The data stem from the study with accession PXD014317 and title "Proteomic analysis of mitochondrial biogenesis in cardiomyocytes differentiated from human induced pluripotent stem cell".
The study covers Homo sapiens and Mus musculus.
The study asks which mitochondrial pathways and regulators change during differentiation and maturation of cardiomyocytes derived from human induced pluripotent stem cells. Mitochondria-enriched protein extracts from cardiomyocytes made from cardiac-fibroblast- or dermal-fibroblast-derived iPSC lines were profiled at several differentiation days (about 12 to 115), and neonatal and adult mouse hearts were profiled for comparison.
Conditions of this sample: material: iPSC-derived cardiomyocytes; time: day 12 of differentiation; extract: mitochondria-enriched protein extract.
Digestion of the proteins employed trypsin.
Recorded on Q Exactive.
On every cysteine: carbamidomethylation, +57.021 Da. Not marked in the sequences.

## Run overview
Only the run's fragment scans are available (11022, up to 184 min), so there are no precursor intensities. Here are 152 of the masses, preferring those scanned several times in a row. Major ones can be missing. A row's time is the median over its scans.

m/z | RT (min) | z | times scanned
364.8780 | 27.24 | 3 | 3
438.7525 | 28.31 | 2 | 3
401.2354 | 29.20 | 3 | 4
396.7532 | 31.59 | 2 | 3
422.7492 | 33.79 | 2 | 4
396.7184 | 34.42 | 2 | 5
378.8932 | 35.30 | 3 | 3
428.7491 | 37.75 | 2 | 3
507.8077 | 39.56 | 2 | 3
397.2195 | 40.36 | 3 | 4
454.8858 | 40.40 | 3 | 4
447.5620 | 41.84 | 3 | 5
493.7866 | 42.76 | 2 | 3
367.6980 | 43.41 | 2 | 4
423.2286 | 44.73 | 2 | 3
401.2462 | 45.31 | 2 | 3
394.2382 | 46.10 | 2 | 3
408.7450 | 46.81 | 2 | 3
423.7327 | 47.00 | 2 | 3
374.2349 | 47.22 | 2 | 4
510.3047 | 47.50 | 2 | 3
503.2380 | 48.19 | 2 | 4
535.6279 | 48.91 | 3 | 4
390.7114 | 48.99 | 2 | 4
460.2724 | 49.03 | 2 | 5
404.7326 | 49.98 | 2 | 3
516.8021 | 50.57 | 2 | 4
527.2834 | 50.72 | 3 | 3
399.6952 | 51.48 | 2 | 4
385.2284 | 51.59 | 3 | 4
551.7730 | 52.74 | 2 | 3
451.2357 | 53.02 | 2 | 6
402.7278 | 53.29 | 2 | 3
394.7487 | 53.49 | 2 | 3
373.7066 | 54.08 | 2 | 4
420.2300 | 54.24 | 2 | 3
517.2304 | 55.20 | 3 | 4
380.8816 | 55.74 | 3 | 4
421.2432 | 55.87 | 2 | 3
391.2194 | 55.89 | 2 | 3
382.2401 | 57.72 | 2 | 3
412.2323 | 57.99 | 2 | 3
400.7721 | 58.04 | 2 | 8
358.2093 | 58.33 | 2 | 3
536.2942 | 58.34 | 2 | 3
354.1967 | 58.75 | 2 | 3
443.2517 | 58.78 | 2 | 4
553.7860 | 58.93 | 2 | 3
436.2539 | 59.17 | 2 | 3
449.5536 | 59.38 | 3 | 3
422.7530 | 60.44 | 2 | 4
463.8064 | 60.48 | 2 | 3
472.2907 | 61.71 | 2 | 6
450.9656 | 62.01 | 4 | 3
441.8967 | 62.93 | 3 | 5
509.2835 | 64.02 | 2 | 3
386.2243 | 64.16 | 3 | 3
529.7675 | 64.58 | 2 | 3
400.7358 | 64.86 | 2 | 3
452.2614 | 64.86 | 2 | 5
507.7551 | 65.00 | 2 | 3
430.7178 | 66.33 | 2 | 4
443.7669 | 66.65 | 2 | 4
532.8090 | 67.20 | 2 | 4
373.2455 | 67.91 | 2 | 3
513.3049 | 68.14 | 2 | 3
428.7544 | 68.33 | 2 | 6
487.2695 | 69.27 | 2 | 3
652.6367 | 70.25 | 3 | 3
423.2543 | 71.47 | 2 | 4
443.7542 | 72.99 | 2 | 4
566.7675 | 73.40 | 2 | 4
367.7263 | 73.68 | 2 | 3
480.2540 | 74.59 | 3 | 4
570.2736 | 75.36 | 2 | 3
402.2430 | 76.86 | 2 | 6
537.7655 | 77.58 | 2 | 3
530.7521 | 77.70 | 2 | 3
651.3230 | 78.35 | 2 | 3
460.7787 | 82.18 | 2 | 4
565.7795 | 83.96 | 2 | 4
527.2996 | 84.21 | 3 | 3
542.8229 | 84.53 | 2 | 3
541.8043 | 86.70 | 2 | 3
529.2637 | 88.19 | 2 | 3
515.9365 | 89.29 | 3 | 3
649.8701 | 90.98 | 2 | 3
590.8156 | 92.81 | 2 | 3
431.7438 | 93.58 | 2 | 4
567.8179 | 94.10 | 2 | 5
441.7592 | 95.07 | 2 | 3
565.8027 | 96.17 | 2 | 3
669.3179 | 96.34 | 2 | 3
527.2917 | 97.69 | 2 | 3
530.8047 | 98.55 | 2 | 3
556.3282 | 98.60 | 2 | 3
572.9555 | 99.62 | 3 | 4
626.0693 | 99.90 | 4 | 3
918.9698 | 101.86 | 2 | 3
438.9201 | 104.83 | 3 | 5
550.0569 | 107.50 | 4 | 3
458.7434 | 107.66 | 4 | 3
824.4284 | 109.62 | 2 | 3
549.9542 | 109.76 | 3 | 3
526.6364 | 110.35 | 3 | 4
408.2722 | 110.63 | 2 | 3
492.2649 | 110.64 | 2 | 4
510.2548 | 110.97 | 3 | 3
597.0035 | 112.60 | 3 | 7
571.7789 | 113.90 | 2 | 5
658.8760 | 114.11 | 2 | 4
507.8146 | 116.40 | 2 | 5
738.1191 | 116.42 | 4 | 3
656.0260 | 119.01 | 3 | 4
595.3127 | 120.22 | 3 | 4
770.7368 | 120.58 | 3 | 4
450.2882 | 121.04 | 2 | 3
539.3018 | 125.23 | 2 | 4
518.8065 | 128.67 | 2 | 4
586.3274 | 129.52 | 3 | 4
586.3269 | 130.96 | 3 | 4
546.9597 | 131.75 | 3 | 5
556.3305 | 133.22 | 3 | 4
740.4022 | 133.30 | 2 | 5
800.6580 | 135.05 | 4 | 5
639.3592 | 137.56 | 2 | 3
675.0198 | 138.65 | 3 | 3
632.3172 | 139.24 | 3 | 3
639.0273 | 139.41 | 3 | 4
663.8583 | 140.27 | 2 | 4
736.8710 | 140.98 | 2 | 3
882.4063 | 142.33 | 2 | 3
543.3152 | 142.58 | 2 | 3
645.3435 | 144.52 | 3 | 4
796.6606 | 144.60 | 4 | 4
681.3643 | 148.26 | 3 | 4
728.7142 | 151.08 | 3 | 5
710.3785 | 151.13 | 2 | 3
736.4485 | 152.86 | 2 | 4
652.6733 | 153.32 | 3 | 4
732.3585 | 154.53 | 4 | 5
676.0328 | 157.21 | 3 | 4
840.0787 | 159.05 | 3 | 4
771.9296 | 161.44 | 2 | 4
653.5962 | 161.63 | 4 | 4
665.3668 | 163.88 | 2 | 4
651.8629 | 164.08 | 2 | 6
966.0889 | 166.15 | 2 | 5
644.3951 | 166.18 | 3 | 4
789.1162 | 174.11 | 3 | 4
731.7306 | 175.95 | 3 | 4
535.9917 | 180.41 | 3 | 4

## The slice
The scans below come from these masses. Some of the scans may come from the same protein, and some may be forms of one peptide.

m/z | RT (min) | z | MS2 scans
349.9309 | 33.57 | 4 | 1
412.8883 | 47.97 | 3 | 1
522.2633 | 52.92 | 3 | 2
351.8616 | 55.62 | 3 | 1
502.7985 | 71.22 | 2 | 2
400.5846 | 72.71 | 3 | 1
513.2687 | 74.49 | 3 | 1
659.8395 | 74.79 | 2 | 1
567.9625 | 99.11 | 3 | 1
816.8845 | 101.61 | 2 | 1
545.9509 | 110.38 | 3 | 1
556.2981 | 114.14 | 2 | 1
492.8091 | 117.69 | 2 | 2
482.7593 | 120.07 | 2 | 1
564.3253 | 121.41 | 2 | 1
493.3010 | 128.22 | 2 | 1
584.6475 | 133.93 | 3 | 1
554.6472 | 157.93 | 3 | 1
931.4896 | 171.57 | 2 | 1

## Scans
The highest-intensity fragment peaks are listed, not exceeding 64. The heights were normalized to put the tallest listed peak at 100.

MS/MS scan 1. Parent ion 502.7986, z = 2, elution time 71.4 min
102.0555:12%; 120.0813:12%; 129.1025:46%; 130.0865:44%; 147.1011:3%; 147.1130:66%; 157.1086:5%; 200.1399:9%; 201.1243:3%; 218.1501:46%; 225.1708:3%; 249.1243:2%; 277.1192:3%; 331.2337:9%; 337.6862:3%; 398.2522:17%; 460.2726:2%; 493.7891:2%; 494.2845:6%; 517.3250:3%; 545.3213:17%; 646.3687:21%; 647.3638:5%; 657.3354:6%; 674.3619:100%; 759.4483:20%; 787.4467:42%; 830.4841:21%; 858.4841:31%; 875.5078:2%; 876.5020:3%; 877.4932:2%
Possible peptides: unknown

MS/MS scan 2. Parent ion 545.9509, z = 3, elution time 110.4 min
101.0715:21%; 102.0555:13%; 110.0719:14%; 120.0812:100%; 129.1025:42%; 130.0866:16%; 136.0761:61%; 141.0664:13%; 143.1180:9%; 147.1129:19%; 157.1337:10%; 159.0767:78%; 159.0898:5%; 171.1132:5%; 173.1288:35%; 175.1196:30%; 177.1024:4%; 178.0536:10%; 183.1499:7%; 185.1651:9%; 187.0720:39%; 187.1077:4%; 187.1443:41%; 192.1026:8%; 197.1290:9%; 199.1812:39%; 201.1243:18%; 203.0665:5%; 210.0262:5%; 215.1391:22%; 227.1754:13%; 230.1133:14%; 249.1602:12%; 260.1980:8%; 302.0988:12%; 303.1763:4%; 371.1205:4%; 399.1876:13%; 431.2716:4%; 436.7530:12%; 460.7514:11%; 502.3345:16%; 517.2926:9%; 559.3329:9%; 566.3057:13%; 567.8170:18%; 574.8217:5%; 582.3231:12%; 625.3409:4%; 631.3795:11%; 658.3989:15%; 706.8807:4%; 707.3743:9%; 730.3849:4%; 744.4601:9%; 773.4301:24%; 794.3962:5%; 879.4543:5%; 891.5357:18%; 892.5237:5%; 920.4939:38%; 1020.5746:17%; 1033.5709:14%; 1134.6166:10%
Possible peptides:
1. DADSITLFDVQQKR: high
Labelled peaks: {"y1 +R": 175.1196, "y3 +QK": 431.2716, "y4 +Q": 559.3329, "y5 +V": 658.3989, "y6 +D": 773.4301, "y7 +F": 920.4939, "y7++": 460.7514, "y8 +L": 1033.5709, "y8++": 517.2926, "y9 +T": 1134.6166, "y9++": 567.8170, "b2 +DA": 187.0720, "b3 +D": 302.0988, "b4-H2O": 371.1205, "a2": 159.0767, "Imm-Q": 101.0715, "Imm-F": 120.0812}

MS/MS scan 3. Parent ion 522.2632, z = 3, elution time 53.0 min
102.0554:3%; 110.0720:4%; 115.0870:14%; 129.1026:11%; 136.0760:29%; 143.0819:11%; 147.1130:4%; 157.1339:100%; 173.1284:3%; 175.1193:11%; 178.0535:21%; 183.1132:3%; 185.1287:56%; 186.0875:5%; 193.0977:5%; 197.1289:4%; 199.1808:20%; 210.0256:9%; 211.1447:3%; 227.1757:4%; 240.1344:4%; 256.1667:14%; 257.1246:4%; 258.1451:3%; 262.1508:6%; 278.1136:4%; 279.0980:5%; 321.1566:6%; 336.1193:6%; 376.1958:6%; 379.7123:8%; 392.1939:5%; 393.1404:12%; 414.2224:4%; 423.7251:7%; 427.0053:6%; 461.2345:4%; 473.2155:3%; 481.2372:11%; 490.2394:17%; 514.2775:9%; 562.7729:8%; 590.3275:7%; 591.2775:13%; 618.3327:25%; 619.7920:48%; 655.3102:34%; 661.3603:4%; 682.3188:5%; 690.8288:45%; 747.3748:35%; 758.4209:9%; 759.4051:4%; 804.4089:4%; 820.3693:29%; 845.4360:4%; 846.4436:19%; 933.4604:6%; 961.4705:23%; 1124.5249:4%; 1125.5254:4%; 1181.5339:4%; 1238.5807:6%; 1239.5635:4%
Possible peptides:
1. ALAAGGYDVEKNNSR: high
Labelled peaks: {"y1 +R": 175.1193, "y2 +S": 262.1508, "y3 +N": 376.1958, "y4 +N": 490.2394, "y5 +K": 618.3327, "y6 +E": 747.3748, "y7 +V": 846.4436, "y7++": 423.7251, "y8 +D": 961.4705, "y8++": 481.2372, "y9 +Y": 1124.5249, "y9++": 562.7729, "y10++ +G": 591.2775, "y11 +G": 1238.5807, "y11++": 619.7920, "y12++ +A": 655.3102, "y13++ +A": 690.8288, "b2 +AL": 185.1287, "b3 +A": 256.1667, "y4-NH3": 473.2155, "y13-NH3++": 682.3188, "a2": 157.1339, "internal AA-CO": 115.0870, "internal AA": 143.0819, "internal AGG": 186.0875, "internal EK-H2O": 240.1344, "internal AAGG": 257.1246, "internal EK": 258.1451, "internal GGY": 278.1136, "internal YD": 279.0980, "internal GYD": 336.1193, "internal GGYD": 393.1404, "Imm-E": 102.0554, "Imm-Y": 136.0760, "y9 isotope": 1125.5254}

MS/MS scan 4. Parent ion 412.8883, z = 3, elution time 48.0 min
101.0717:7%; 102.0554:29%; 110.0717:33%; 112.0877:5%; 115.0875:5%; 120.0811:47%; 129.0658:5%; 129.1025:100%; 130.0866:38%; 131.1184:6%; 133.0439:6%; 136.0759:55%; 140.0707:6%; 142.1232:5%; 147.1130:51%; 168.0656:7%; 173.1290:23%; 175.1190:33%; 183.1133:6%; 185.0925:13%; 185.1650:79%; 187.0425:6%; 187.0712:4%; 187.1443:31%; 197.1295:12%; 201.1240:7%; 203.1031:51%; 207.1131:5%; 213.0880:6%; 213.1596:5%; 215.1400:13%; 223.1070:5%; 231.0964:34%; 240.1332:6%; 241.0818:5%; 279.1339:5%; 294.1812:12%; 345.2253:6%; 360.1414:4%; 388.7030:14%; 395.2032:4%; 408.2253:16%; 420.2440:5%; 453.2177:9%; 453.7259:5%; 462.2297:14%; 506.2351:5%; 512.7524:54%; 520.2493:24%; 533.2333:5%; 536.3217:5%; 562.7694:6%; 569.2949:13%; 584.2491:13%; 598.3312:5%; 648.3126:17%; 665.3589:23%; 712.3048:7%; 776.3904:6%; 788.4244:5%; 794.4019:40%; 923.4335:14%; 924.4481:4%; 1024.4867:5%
Possible peptides:
1. VITEEEKNFK: high
Labelled peaks: {"y1 +K": 147.1130, "y2 +F": 294.1812, "y3 +N": 408.2253, "y4 +K": 536.3217, "y5 +E": 665.3589, "y6 +E": 794.4019, "y7 +E": 923.4335, "y7++": 462.2297, "y8 +T": 1024.4867, "y8++": 512.7524, "y9++ +I": 569.2949, "b2 +VI": 213.1596, "y1-H2O": 129.1025, "y1-NH3": 130.0866, "y6-H2O": 776.3904, "y6-H2O++": 388.7030, "y7-H2O++": 453.2177, "a2": 185.1650, "internal IT-CO": 187.1443, "internal IT-H2O": 197.1295, "internal TE-CO": 203.1031, "internal TE-H2O": 213.0880, "internal IT": 215.1400, "internal TE": 231.0964, "internal TEE": 360.1414, "Imm-E": 102.0554, "Imm-F": 120.0811}

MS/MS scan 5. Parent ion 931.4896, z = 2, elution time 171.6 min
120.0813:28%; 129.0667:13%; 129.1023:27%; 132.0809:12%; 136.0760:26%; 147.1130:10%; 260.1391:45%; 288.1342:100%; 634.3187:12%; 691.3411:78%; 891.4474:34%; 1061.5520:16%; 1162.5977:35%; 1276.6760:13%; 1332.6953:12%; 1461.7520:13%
Possible peptides:
1. TWIEGLTGLSIGPDFQK: high
Labelled peaks: {"y1 +K": 147.1130, "y5": 634.3187, "y6 +G": 691.3411, "y8 +SI": 891.4474, "y10 +GL": 1061.5520, "y11 +T": 1162.5977, "y13 +GL": 1332.6953, "y14 +E": 1461.7520, "b2 +TW": 288.1342, "y1-H2O": 129.1023, "a2": 260.1391, "Imm-F": 120.0813}

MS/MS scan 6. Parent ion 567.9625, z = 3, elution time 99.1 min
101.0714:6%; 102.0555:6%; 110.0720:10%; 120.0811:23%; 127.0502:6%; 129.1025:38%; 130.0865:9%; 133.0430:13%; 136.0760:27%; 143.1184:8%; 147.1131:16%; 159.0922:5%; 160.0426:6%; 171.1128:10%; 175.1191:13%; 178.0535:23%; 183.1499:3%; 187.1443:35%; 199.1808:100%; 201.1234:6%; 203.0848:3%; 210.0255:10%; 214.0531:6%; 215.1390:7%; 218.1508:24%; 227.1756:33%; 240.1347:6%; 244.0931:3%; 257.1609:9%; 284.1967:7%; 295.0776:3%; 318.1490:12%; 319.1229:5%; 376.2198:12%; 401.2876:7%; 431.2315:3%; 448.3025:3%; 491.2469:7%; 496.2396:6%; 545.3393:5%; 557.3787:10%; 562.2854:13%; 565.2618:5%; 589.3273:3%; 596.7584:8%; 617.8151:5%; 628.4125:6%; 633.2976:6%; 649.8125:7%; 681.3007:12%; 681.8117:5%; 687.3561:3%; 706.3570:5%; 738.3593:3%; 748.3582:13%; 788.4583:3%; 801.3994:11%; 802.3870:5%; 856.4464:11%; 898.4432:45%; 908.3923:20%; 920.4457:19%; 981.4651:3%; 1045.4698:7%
Possible peptides:
1. LILGLM(+15.99)M(+15.99)PPAHYDAK: high
Labelled peaks: {"y1 +K": 147.1131, "y2 +A": 218.1508, "y4 +YD": 496.2396, "y5 +H": 633.2976, "y7 +PA": 801.3994, "y8 +P": 898.4432, "y9 +M(+15.99)": 1045.4698, "y10++ +M(+15.99)": 596.7584, "y12++ +GL": 681.8117, "y13++ +L": 738.3593, "b2 +LI": 227.1756, "y1-H2O": 129.1025, "y1-NH3": 130.0865, "y2-NH3": 201.1234, "y12-CH4SO++": 649.8125, "y13-CH4SO++": 706.3570, "a2": 199.1808, "parent-NH3+++": 562.2854, "internal LG-CO": 143.1184, "internal LG": 171.1128, "internal ILG": 284.1967, "internal M(+15.99)M(+15.99)": 295.0776, "internal GLM(+15.99)": 318.1490, "internal LGLM(+15.99)": 431.2315, "internal PPAHYD": 681.3007, "Imm-H": 110.0720, "Imm-Y": 136.0760}

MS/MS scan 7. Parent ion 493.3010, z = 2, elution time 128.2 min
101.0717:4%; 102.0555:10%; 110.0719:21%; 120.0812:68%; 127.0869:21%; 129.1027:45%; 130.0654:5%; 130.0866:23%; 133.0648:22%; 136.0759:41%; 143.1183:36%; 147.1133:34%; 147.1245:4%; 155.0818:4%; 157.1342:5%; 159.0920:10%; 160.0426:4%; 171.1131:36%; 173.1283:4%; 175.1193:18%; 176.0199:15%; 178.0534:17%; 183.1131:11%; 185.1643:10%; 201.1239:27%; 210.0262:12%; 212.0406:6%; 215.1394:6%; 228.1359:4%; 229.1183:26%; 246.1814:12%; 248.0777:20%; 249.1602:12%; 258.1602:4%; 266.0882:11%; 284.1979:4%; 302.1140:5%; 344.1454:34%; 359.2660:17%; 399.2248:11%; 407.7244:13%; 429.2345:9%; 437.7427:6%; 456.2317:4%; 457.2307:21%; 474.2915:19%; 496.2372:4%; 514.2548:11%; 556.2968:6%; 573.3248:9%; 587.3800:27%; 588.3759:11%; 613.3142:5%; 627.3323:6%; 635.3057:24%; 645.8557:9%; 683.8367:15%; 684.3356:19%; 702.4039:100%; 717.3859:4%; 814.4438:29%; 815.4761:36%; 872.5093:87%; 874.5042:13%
Possible peptides:
1. LGLN(+0.98)DILVK: high
Labelled peaks: {"y1 +K": 147.1133, "y2 +V": 246.1814, "y3 +L": 359.2660, "y5 +DI": 587.3800, "y6 +N(+0.98)": 702.4039, "y8 +GL": 872.5093, "b2 +LG": 171.1131, "b3 +L": 284.1979, "b4 +N(+0.98)": 399.2248, "b5 +D": 514.2548, "b6 +I": 627.3323, "y1-H2O": 129.1027, "y1-NH3": 130.0866, "b5-H2O": 496.2372, "a2": 143.1183, "internal LN(+0.98)D": 344.1454, "internal LN(+0.98)DI": 457.2307}

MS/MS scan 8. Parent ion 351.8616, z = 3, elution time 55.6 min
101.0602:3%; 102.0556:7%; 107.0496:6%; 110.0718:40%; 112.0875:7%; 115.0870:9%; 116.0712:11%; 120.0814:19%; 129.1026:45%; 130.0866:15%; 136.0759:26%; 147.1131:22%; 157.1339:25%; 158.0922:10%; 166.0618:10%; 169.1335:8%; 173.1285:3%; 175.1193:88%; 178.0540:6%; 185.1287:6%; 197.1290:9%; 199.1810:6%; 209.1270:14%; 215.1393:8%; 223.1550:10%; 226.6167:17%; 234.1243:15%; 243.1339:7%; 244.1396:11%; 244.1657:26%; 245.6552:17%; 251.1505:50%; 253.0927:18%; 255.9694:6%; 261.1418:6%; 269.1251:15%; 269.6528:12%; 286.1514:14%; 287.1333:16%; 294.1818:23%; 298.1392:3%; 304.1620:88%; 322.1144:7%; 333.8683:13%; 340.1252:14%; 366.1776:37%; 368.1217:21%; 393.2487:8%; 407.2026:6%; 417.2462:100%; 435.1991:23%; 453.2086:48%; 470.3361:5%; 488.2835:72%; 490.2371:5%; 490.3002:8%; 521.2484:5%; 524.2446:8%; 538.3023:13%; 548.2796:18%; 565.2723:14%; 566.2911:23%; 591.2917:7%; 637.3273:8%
Possible peptides:
1. LHDSLAIER: high
Labelled peaks: {"y1 +R": 175.1193, "y2 +E": 304.1620, "y3 +I": 417.2462, "y3++": 209.1270, "y4 +A": 488.2835, "b2 +LH": 251.1505, "b3 +D": 366.1776, "b4 +S": 453.2086, "b5 +L": 566.2911, "b6 +A": 637.3273, "y1-NH3": 158.0922, "y2-H2O": 286.1514, "y2-NH3": 287.1333, "b4-H2O": 435.1991, "b5-H2O": 548.2796, "a2": 223.1550, "a5": 538.3023, "internal LA-CO": 157.1339, "internal LA": 185.1287, "internal IE-CO": 215.1393, "internal IE": 243.1339, "internal HD": 253.0927, "internal HDS-H2O": 322.1144, "internal HDS": 340.1252, "Imm-E": 102.0556, "Imm-H": 110.0718, "Imm-R-NH3": 112.0875}

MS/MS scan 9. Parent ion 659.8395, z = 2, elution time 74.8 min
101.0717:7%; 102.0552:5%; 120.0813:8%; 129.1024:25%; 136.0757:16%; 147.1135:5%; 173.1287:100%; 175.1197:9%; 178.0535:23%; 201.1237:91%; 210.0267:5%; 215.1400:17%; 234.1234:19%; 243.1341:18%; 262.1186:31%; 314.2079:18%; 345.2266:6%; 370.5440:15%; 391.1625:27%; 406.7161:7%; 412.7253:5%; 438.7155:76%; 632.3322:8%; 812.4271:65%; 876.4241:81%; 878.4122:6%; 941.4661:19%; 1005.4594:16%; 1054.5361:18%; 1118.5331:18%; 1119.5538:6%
Possible peptides:
1. TVIEPM(+15.99)ASEGLR: high
Labelled peaks: {"y1 +R": 175.1197, "y3 +GL": 345.2266, "y6 +ASE": 632.3322, "y8 +PM(+15.99)": 876.4241, "y8++": 438.7155, "y9 +E": 1005.4594, "y10 +I": 1118.5331, "b2 +TV": 201.1237, "b3 +I": 314.2079, "y8-CH4SO": 812.4271, "y8-CH4SO++": 406.7161, "y9-CH4SO": 941.4661, "a2": 173.1287, "internal IE-CO": 215.1400, "internal IE": 243.1341, "Imm-E": 102.0552}

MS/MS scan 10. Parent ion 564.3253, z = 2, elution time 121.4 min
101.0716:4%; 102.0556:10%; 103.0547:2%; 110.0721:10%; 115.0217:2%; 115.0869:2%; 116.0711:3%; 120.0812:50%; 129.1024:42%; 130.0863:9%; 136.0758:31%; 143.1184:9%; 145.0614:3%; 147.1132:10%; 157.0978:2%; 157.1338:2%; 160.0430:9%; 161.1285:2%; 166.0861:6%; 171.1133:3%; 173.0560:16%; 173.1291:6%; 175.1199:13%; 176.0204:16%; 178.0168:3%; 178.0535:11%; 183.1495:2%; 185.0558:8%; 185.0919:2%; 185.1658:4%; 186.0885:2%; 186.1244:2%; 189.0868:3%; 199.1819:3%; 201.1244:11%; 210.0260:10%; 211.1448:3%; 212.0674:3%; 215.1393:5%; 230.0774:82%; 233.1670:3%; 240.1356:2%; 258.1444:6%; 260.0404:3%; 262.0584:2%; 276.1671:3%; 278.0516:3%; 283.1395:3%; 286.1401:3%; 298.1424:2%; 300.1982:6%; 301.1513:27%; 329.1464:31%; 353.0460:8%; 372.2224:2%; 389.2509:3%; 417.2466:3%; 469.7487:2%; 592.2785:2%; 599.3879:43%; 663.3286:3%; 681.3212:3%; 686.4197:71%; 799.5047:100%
Possible peptides:
1. DGGVLSPILTR: high
Labelled peaks: {"y1 +R": 175.1199, "y2 +T": 276.1671, "y3 +L": 389.2509, "y5 +PI": 599.3879, "y5++": 300.1982, "y6 +S": 686.4197, "y7 +L": 799.5047, "b2 +DG": 173.0560, "b3 +G": 230.0774, "b4 +V": 329.1464, "y3-NH3": 372.2224, "b3-H2O": 212.0674, "a2": 145.0614, "a4": 301.1513, "internal GV-CO": 129.1024, "internal GV": 157.0978, "internal LS-CO": 173.1291, "internal PI-CO": 183.1495, "internal SP": 185.0919, "internal LS": 201.1244, "internal PI": 211.1448, "internal LT": 215.1393}

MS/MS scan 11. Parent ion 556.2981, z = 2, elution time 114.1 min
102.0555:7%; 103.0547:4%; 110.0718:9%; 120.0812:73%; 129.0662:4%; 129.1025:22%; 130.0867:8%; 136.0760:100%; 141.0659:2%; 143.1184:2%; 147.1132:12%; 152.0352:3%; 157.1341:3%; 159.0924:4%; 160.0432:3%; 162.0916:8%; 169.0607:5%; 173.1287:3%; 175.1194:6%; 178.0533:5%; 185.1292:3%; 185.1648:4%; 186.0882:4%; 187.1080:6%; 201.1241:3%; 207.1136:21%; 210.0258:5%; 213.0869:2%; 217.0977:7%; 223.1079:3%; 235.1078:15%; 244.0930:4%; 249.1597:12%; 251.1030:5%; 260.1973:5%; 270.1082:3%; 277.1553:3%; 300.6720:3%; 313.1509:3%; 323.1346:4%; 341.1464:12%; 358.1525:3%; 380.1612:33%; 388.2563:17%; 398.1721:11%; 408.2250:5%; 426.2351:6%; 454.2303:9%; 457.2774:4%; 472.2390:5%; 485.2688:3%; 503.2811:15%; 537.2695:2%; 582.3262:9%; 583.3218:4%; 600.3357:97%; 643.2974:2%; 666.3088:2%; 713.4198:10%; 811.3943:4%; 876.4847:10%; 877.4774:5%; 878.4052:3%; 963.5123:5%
Possible peptides: no peptide assigned

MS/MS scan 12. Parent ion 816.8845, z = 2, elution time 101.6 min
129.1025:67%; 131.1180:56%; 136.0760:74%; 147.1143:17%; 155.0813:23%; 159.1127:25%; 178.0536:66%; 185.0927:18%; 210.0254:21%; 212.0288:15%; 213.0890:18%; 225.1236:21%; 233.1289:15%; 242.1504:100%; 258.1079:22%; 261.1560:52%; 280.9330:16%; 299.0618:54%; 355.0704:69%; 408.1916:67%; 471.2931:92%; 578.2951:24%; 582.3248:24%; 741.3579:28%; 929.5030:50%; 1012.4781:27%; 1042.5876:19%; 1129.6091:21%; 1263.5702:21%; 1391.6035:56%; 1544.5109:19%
Possible peptides:
1. IQESYGDVYGICTK: fairly high
Labelled peaks: {"y1 +K": 147.1143, "y3 +CT": 408.1916, "y5 +GI": 578.2951, "y6 +Y": 741.3579, "y9 +GDV": 1012.4781, "y12 +ESY": 1391.6035, "b2 +IQ": 242.1504, "y1-H2O": 129.1025, "b2-NH3": 225.1236, "Imm-Y": 136.0760}

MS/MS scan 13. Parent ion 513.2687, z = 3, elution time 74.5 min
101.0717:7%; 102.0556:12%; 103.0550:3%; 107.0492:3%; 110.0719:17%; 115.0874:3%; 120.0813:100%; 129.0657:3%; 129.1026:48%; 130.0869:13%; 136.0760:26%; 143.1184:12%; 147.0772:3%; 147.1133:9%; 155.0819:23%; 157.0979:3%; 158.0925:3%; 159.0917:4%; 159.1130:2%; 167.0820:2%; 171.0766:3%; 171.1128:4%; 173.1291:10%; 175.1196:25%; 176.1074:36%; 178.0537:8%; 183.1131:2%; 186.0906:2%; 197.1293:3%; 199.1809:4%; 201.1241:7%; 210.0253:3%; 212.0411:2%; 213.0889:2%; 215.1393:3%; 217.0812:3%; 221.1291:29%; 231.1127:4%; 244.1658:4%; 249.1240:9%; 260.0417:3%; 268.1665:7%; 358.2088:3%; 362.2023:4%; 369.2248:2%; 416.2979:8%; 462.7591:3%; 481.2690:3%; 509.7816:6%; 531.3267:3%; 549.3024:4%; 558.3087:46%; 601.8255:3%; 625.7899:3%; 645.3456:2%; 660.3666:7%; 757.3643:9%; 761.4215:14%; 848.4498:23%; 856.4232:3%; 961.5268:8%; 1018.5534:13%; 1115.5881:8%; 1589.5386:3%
Possible peptides:
1. FTSSPGLSTEDLKR: high
Labelled peaks: {"y1 +R": 175.1196, "y3 +LK": 416.2979, "y4 +D": 531.3267, "y5 +E": 660.3666, "y6 +T": 761.4215, "y7 +S": 848.4498, "y8 +L": 961.5268, "y8++": 481.2690, "y9 +G": 1018.5534, "y9++": 509.7816, "y10++ +P": 558.3087, "y11++ +S": 601.8255, "y12++ +S": 645.3456, "b2 +FT": 249.1240, "y1-NH3": 158.0925, "y10-H2O++": 549.3024, "b2-H2O": 231.1127, "a2": 221.1291, "internal GL-CO": 143.1184, "internal PG": 155.0819, "internal GL": 171.1128, "internal LS-CO": 173.1291, "internal LS-H2O": 183.1131, "internal LS": 201.1241, "internal PGL": 268.1665, "Imm-E": 102.0556, "Imm-F": 120.0813}

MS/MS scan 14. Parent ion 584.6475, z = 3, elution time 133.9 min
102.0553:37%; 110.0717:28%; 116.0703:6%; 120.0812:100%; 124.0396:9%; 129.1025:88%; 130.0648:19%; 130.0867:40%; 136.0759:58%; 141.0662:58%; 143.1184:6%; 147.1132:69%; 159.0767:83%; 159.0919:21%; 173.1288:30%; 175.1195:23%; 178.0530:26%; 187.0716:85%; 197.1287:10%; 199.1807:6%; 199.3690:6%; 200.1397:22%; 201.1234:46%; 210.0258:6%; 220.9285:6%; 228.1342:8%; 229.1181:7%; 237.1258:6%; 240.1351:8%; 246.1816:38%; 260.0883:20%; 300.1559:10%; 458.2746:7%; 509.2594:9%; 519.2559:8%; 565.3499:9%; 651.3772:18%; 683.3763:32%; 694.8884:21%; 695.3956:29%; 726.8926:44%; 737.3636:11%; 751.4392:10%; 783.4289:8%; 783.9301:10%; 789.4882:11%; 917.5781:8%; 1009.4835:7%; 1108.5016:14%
Possible peptides:
1. GELSGDFEKLM(+15.99)LAVVK: high
Labelled peaks: {"y1 +K": 147.1132, "y2 +V": 246.1816, "y3++ +V": 173.1288, "y7": 789.4882, "y8 +K": 917.5781, "y12++": 683.3763, "y13++ +S": 726.8926, "y14++ +L": 783.4289, "b2 +GE": 187.0716, "b3 +L": 300.1559, "y1-H2O": 129.1025, "y1-NH3": 130.0867, "y12-CH4SO++": 651.3772, "y14-CH4SO++": 751.4392, "a2": 159.0767, "internal LS": 201.1234, "internal SGD": 260.0883, "Imm-E": 102.0553, "Imm-F": 120.0812, "y14++ isotope": 783.9301}

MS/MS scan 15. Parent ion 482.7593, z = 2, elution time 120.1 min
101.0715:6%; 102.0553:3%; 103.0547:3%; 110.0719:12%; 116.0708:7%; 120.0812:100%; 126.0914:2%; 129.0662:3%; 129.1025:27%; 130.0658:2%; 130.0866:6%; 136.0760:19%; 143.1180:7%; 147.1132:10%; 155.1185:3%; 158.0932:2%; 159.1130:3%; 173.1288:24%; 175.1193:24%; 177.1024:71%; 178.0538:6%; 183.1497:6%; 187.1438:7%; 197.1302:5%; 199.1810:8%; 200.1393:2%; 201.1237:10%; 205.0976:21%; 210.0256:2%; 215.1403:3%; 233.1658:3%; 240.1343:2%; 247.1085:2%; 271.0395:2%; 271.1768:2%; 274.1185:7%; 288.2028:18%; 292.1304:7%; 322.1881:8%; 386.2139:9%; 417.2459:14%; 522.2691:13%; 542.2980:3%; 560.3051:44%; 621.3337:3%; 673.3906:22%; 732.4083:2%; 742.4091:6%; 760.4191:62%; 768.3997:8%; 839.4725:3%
Possible peptides:
1. GFSLE(+14.02)ELR: fairly high
Labelled peaks: {"y1 +R": 175.1193, "y2 +L": 288.2028, "y3 +E": 417.2459, "y4 +E(+14.02)": 560.3051, "y5 +L": 673.3906, "y6 +S": 760.4191, "b2 +GF": 205.0976, "b3 +S": 292.1304, "y1-NH3": 158.0932, "y2-NH3": 271.1768, "y4-H2O": 542.2980, "y6-H2O": 742.4091, "b3-H2O": 274.1185, "a2": 177.1024, "internal SL-CO": 173.1288, "internal SL": 201.1237, "Imm-E": 102.0553, "Imm-F": 120.0812}

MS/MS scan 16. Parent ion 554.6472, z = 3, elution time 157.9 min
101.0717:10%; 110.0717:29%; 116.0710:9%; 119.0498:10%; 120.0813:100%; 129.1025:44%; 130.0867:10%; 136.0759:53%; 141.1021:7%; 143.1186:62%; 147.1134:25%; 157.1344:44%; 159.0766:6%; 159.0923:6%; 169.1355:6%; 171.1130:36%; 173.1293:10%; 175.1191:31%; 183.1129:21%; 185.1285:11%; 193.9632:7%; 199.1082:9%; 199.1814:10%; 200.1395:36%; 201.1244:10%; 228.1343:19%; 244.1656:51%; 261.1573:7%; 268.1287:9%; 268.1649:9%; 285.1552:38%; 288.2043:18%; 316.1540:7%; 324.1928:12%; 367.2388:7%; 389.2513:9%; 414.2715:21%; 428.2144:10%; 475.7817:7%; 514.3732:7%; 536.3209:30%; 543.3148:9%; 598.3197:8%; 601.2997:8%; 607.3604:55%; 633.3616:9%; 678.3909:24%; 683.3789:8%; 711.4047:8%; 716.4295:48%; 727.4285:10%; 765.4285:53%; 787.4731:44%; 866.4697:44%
Possible peptides:
1. GLNLPTSITSAAFTLR: high
Labelled peaks: {"y1 +R": 175.1191, "y2 +L": 288.2043, "y3 +T": 389.2513, "y4 +F": 536.3209, "y5 +A": 607.3604, "y6 +A": 678.3909, "y7 +S": 765.4285, "y8 +T": 866.4697, "b2 +GL": 171.1130, "b3 +N": 285.1552, "b7": 683.3789, "b3-NH3": 268.1287, "a2": 143.1186, "internal SA": 159.0766, "internal SI-CO": 173.1293, "internal SI-H2O": 183.1129, "internal PT": 199.1082, "internal LN-CO": 200.1395, "internal SI": 201.1244, "internal LN": 228.1343, "Imm-F": 120.0813}

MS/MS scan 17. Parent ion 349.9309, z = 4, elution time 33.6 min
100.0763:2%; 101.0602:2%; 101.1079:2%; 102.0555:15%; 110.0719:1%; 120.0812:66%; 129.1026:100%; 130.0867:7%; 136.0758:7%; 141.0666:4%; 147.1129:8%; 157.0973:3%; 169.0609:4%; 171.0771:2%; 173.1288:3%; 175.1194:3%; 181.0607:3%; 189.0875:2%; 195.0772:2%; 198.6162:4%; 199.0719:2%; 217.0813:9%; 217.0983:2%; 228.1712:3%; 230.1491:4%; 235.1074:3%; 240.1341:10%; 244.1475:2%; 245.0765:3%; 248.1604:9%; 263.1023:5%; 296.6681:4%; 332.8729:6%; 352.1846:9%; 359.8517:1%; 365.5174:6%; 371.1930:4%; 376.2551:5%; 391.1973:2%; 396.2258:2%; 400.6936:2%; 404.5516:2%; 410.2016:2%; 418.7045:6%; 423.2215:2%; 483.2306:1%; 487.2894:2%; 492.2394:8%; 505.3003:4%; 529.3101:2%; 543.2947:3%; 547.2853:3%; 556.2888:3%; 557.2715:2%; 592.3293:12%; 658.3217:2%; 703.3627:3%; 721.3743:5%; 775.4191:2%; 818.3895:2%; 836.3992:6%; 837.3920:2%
Possible peptides:
1. EGVKFDESEKTK: high
Labelled peaks: {"y1 +K": 147.1129, "y2 +T": 248.1604, "y3 +K": 376.2551, "y4 +E": 505.3003, "y5 +S": 592.3293, "y5++": 296.6681, "y6 +E": 721.3743, "y7 +D": 836.3992, "y7++": 418.7045, "y8++ +F": 492.2394, "y9++ +K": 556.2888, "y9+++": 371.1930, "y11+++ +GV": 423.2215, "y1-H2O": 129.1026, "y1-NH3": 130.0867, "y2-H2O": 230.1491, "y4-H2O": 487.2894, "y4-H2O++": 244.1475, "y6-H2O": 703.3627, "y6-H2O++": 352.1846, "y7-H2O": 818.3895, "y8-H2O++": 483.2306, "y9-H2O++": 547.2853, "b2-H2O": 169.0609, "b4-H2O": 396.2258, "b4-H2O++": 198.6162, "b5-H2O": 543.2947, "b6-H2O": 658.3217, "a1": 102.0555, "internal GV": 157.0973, "internal ES-CO": 189.0875, "internal ES-H2O": 199.0719, "internal ES": 217.0813, "internal VK": 228.1712, "internal FD-CO": 235.1074, "internal DE": 245.0765, "internal FD": 263.1023, "internal KFD": 391.1973, "Imm-K": 101.1079, "Imm-F": 120.0812}

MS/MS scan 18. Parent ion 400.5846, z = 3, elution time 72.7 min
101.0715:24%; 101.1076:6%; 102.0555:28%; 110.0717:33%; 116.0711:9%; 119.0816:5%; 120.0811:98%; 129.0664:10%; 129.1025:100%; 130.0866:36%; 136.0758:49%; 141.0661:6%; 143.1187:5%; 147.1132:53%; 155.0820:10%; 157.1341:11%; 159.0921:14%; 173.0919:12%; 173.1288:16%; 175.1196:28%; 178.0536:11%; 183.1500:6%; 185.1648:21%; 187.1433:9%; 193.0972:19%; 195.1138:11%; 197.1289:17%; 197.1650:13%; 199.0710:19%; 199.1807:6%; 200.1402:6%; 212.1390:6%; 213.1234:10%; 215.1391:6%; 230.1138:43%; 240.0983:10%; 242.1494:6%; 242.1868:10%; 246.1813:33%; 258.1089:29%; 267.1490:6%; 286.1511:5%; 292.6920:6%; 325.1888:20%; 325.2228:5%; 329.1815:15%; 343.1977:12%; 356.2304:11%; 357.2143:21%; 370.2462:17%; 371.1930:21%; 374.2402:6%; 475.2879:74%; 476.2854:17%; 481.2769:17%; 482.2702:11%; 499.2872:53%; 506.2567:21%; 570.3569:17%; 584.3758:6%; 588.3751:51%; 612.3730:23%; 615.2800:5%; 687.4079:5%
Possible peptides:
1. KIQEILTQVK: high
Labelled peaks: {"y1 +K": 147.1132, "y2 +V": 246.1813, "y3 +Q": 374.2402, "y4 +T": 475.2879, "y5 +L": 588.3751, "b2 +KI": 242.1868, "b3 +Q": 370.2462, "b4 +E": 499.2872, "b5 +I": 612.3730, "y1-H2O": 129.1025, "y1-NH3": 130.0866, "y3-H2O": 356.2304, "y3-NH3": 357.2143, "y5-H2O": 570.3569, "b4-H2O": 481.2769, "a1": 101.1076, "a5": 584.3758, "internal LTQ-H2O": 325.1888, "internal TQV": 329.1815, "internal LTQ": 343.1977, "internal IQE": 371.1930, "Imm-Q": 101.0715, "Imm-E": 102.0555}

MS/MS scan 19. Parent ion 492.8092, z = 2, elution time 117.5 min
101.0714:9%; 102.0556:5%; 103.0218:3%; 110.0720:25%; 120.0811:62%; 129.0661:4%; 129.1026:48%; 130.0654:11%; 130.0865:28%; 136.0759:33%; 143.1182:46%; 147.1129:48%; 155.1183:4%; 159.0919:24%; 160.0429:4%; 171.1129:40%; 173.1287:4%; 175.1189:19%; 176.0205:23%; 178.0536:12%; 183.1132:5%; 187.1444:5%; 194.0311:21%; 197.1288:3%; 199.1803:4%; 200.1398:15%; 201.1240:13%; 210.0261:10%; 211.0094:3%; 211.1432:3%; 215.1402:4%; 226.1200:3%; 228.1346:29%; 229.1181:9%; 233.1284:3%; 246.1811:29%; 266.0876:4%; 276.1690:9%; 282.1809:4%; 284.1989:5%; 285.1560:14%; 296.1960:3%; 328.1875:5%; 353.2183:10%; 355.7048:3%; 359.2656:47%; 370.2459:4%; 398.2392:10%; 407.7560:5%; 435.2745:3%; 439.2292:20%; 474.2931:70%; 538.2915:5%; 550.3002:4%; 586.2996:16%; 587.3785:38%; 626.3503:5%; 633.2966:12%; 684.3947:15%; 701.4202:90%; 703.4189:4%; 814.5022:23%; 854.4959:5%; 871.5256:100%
Against scan 7, the neutral mass is about 0.98 Da lighter. The peaks in common include scan 7's b2, b3, y1, y2, y3 and y5. Shifted by that mass: scan 7's b4 to 398.2392, b6 to 626.3503, y6 to 701.4202, y8 to 871.5256.
Possible peptides:
1. LGLNDILVK: fairly high
Labelled peaks: {"y1 +K": 147.1129, "y2 +V": 246.1811, "y3 +L": 359.2656, "y5 +DI": 587.3785, "y6 +N": 701.4202, "y7 +L": 814.5022, "y7++": 407.7560, "y8 +G": 871.5256, "b2 +LG": 171.1129, "b3 +L": 284.1989, "b4 +N": 398.2392, "b6 +DI": 626.3503, "y1-H2O": 129.1026, "y1-NH3": 130.0865, "y6-NH3": 684.3947, "y8-NH3": 854.4959, "a2": 143.1182, "a4": 370.2459, "internal LN-CO": 200.1398, "internal DI-CO": 201.1240, "internal LN": 228.1346, "internal DI": 229.1181, "internal GLN": 285.1560}

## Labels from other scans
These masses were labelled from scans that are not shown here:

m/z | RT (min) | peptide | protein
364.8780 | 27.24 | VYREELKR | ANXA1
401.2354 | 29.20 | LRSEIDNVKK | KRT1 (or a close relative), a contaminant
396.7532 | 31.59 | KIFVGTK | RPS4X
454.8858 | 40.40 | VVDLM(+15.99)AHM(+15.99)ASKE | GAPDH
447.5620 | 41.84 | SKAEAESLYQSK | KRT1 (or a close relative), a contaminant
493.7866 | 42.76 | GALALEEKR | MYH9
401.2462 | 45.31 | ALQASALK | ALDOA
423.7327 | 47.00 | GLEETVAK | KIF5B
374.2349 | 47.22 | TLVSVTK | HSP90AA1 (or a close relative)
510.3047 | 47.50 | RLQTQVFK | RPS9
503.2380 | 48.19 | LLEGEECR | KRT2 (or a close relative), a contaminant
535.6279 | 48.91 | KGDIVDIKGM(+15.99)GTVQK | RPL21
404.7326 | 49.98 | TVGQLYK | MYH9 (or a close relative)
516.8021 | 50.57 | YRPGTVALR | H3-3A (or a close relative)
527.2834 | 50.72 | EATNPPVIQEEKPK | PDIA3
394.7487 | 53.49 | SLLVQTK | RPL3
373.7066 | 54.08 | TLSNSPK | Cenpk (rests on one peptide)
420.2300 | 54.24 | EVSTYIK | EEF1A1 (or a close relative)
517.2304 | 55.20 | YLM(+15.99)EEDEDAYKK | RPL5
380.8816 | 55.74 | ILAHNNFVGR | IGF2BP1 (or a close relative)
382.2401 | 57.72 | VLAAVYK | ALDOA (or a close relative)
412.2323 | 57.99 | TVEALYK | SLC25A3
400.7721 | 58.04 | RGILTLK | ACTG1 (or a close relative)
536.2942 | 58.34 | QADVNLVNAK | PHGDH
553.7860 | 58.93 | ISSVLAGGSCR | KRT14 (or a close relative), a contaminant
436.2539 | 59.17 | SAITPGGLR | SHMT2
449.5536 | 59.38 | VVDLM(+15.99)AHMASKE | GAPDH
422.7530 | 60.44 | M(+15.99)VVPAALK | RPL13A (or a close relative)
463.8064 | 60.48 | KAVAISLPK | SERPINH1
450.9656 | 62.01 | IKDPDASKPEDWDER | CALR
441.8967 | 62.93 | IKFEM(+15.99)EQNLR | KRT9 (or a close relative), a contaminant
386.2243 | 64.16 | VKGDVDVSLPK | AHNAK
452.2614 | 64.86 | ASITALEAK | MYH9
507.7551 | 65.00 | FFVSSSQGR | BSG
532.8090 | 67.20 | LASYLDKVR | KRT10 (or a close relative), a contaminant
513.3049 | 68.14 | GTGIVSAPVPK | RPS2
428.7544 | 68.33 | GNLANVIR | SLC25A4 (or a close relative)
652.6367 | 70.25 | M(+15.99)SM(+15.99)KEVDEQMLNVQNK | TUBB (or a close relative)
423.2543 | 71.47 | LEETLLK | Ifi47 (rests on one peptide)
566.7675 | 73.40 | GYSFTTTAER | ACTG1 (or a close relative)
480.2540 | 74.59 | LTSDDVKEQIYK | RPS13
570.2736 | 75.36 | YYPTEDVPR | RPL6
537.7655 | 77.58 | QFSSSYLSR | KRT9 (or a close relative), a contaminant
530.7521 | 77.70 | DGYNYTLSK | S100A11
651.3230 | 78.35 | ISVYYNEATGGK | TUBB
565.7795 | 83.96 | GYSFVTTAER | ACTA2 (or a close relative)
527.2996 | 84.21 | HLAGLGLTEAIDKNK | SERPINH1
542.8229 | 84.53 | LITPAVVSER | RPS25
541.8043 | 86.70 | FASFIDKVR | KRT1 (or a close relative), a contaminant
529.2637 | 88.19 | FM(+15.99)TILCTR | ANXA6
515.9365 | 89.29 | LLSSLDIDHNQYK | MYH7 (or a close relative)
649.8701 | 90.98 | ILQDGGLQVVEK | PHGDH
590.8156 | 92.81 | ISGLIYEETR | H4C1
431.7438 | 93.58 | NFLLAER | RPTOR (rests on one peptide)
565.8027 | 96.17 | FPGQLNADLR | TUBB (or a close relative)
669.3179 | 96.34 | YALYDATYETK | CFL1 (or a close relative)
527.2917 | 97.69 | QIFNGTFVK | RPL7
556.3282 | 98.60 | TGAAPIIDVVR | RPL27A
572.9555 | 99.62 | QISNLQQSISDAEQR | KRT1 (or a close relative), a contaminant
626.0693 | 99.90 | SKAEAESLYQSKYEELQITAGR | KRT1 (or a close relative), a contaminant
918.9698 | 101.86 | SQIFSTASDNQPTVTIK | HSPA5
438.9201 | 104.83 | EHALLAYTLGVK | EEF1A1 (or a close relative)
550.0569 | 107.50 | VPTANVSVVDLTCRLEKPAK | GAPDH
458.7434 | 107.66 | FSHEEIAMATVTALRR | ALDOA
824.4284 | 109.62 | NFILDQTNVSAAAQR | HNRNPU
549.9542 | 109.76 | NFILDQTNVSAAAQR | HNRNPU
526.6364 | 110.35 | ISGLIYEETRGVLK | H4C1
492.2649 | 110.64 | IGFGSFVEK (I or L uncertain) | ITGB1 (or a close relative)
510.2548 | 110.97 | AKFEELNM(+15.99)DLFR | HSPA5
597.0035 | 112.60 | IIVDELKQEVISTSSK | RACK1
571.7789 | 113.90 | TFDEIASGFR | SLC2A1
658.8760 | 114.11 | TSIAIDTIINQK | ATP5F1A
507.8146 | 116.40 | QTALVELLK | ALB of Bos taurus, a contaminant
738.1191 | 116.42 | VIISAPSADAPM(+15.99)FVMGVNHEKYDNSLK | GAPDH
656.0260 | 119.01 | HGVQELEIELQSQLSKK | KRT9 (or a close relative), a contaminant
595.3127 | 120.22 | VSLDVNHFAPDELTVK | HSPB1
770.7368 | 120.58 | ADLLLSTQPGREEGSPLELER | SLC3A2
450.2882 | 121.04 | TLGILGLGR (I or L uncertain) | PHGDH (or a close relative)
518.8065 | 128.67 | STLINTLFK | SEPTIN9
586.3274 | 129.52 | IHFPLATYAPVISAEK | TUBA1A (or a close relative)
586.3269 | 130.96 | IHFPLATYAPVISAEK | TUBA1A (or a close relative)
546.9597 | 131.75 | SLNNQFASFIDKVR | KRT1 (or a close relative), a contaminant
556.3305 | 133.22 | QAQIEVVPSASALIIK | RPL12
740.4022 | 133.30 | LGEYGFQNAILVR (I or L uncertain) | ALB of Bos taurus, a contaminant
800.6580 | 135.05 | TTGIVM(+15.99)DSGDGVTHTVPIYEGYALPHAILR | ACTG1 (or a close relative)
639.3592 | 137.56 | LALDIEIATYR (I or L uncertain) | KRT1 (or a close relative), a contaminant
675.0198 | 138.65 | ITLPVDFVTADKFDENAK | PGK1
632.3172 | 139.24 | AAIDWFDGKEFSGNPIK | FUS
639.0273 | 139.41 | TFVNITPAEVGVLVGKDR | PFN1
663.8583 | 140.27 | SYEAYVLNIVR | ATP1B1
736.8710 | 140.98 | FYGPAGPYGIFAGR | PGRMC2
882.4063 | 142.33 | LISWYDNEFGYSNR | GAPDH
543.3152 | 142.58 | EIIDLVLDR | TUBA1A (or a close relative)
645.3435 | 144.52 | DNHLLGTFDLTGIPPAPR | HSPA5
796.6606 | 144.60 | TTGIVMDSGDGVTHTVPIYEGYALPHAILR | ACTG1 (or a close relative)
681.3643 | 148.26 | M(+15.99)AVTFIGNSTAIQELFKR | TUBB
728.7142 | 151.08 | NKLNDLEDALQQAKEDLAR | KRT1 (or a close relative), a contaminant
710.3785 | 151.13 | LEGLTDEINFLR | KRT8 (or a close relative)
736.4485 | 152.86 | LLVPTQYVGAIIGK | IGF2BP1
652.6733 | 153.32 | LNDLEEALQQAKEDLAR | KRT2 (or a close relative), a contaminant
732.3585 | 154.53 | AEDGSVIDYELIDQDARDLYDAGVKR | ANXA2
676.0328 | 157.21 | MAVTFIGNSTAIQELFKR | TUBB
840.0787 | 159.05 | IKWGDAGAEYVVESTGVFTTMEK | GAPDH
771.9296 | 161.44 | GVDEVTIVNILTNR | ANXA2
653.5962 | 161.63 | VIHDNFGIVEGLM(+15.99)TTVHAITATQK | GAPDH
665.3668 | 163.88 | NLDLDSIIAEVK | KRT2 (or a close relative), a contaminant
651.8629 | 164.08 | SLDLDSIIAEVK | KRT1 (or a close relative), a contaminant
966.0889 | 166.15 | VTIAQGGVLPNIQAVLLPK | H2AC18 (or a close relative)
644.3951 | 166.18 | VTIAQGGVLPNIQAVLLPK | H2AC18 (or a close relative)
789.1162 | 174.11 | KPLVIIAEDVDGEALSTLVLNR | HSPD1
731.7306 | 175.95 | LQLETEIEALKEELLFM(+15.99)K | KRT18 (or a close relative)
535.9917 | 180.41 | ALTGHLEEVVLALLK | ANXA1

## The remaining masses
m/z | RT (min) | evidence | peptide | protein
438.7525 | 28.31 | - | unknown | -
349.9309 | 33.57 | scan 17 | EGVKFDESEKTK | HSP90B1
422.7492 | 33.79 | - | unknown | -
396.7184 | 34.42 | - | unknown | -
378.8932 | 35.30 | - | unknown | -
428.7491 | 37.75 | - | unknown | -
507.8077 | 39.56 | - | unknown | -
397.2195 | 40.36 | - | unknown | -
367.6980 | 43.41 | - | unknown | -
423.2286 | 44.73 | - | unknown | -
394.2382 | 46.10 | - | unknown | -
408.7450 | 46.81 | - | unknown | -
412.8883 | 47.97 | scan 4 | VITEEEKNFK | RPL13
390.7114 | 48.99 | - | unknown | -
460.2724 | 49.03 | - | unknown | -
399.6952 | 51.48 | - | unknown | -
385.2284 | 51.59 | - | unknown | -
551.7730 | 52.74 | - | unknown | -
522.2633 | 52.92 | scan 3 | ALAAGGYDVEKNNSR | H1-5
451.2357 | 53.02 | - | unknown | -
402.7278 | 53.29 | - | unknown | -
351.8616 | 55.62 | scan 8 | LHDSLAIER | SPCS2
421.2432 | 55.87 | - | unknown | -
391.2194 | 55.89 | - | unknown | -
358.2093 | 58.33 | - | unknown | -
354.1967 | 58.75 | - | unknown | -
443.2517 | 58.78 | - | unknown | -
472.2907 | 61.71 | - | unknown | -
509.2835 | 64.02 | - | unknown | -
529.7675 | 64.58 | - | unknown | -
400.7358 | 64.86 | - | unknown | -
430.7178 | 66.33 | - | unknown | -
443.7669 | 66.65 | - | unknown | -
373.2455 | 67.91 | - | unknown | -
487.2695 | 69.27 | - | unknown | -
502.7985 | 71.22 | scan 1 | unknown | -
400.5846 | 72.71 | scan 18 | KIQEILTQVK | IGF2BP3
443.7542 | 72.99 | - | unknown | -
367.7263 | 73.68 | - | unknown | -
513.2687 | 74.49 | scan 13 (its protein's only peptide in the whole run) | FTSSPGLSTEDLKR | CASK (rests on one peptide)
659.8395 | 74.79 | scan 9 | TVIEPM(+15.99)ASEGLR | ATP2B1
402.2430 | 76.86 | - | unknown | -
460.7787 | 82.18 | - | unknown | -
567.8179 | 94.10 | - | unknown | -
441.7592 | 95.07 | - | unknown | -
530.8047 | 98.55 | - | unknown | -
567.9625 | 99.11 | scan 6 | LILGLM(+15.99)M(+15.99)PPAHYDAK | ANXA6
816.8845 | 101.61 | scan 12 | IQESYGDVYGICTK | ATP2B1
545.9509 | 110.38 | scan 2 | DADSITLFDVQQKR | COPA
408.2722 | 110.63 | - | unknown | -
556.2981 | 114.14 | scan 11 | unknown | -
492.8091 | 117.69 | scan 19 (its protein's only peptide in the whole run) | LGLNDILVK | STON2 (rests on one peptide)
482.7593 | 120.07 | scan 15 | GFSLE(+14.02)ELR | RPL13
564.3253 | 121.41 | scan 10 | DGGVLSPILTR | MEST
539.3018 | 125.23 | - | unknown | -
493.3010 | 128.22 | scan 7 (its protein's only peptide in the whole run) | LGLN(+0.98)DILVK | STON2 (rests on one peptide)
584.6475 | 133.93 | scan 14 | GELSGDFEKLM(+15.99)LAVVK | ANXA6
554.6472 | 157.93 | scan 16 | GLNLPTSITSAAFTLR | ARID3A (or a close relative)
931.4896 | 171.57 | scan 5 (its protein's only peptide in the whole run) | TWIEGLTGLSIGPDFQK | CNN2 (rests on one peptide)

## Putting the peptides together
- Scans 4 and 15: 2 peptides of Large ribosomal subunit protein eL13 (RPL13, P26373). These scans cover residues 75-82 and 168-177 of its 211 residues.
- Scans 6 and 14: 2 peptides of Annexin A6 (ANXA6, P08133). These scans cover residues 232-247 and 428-442 of its 673 residues.
- Scans 9 and 12: 2 peptides of Plasma membrane calcium-transporting ATPase 1 (ATP2B1, P20020). These scans cover residues 49-62 and 635-646 of its 1220 residues.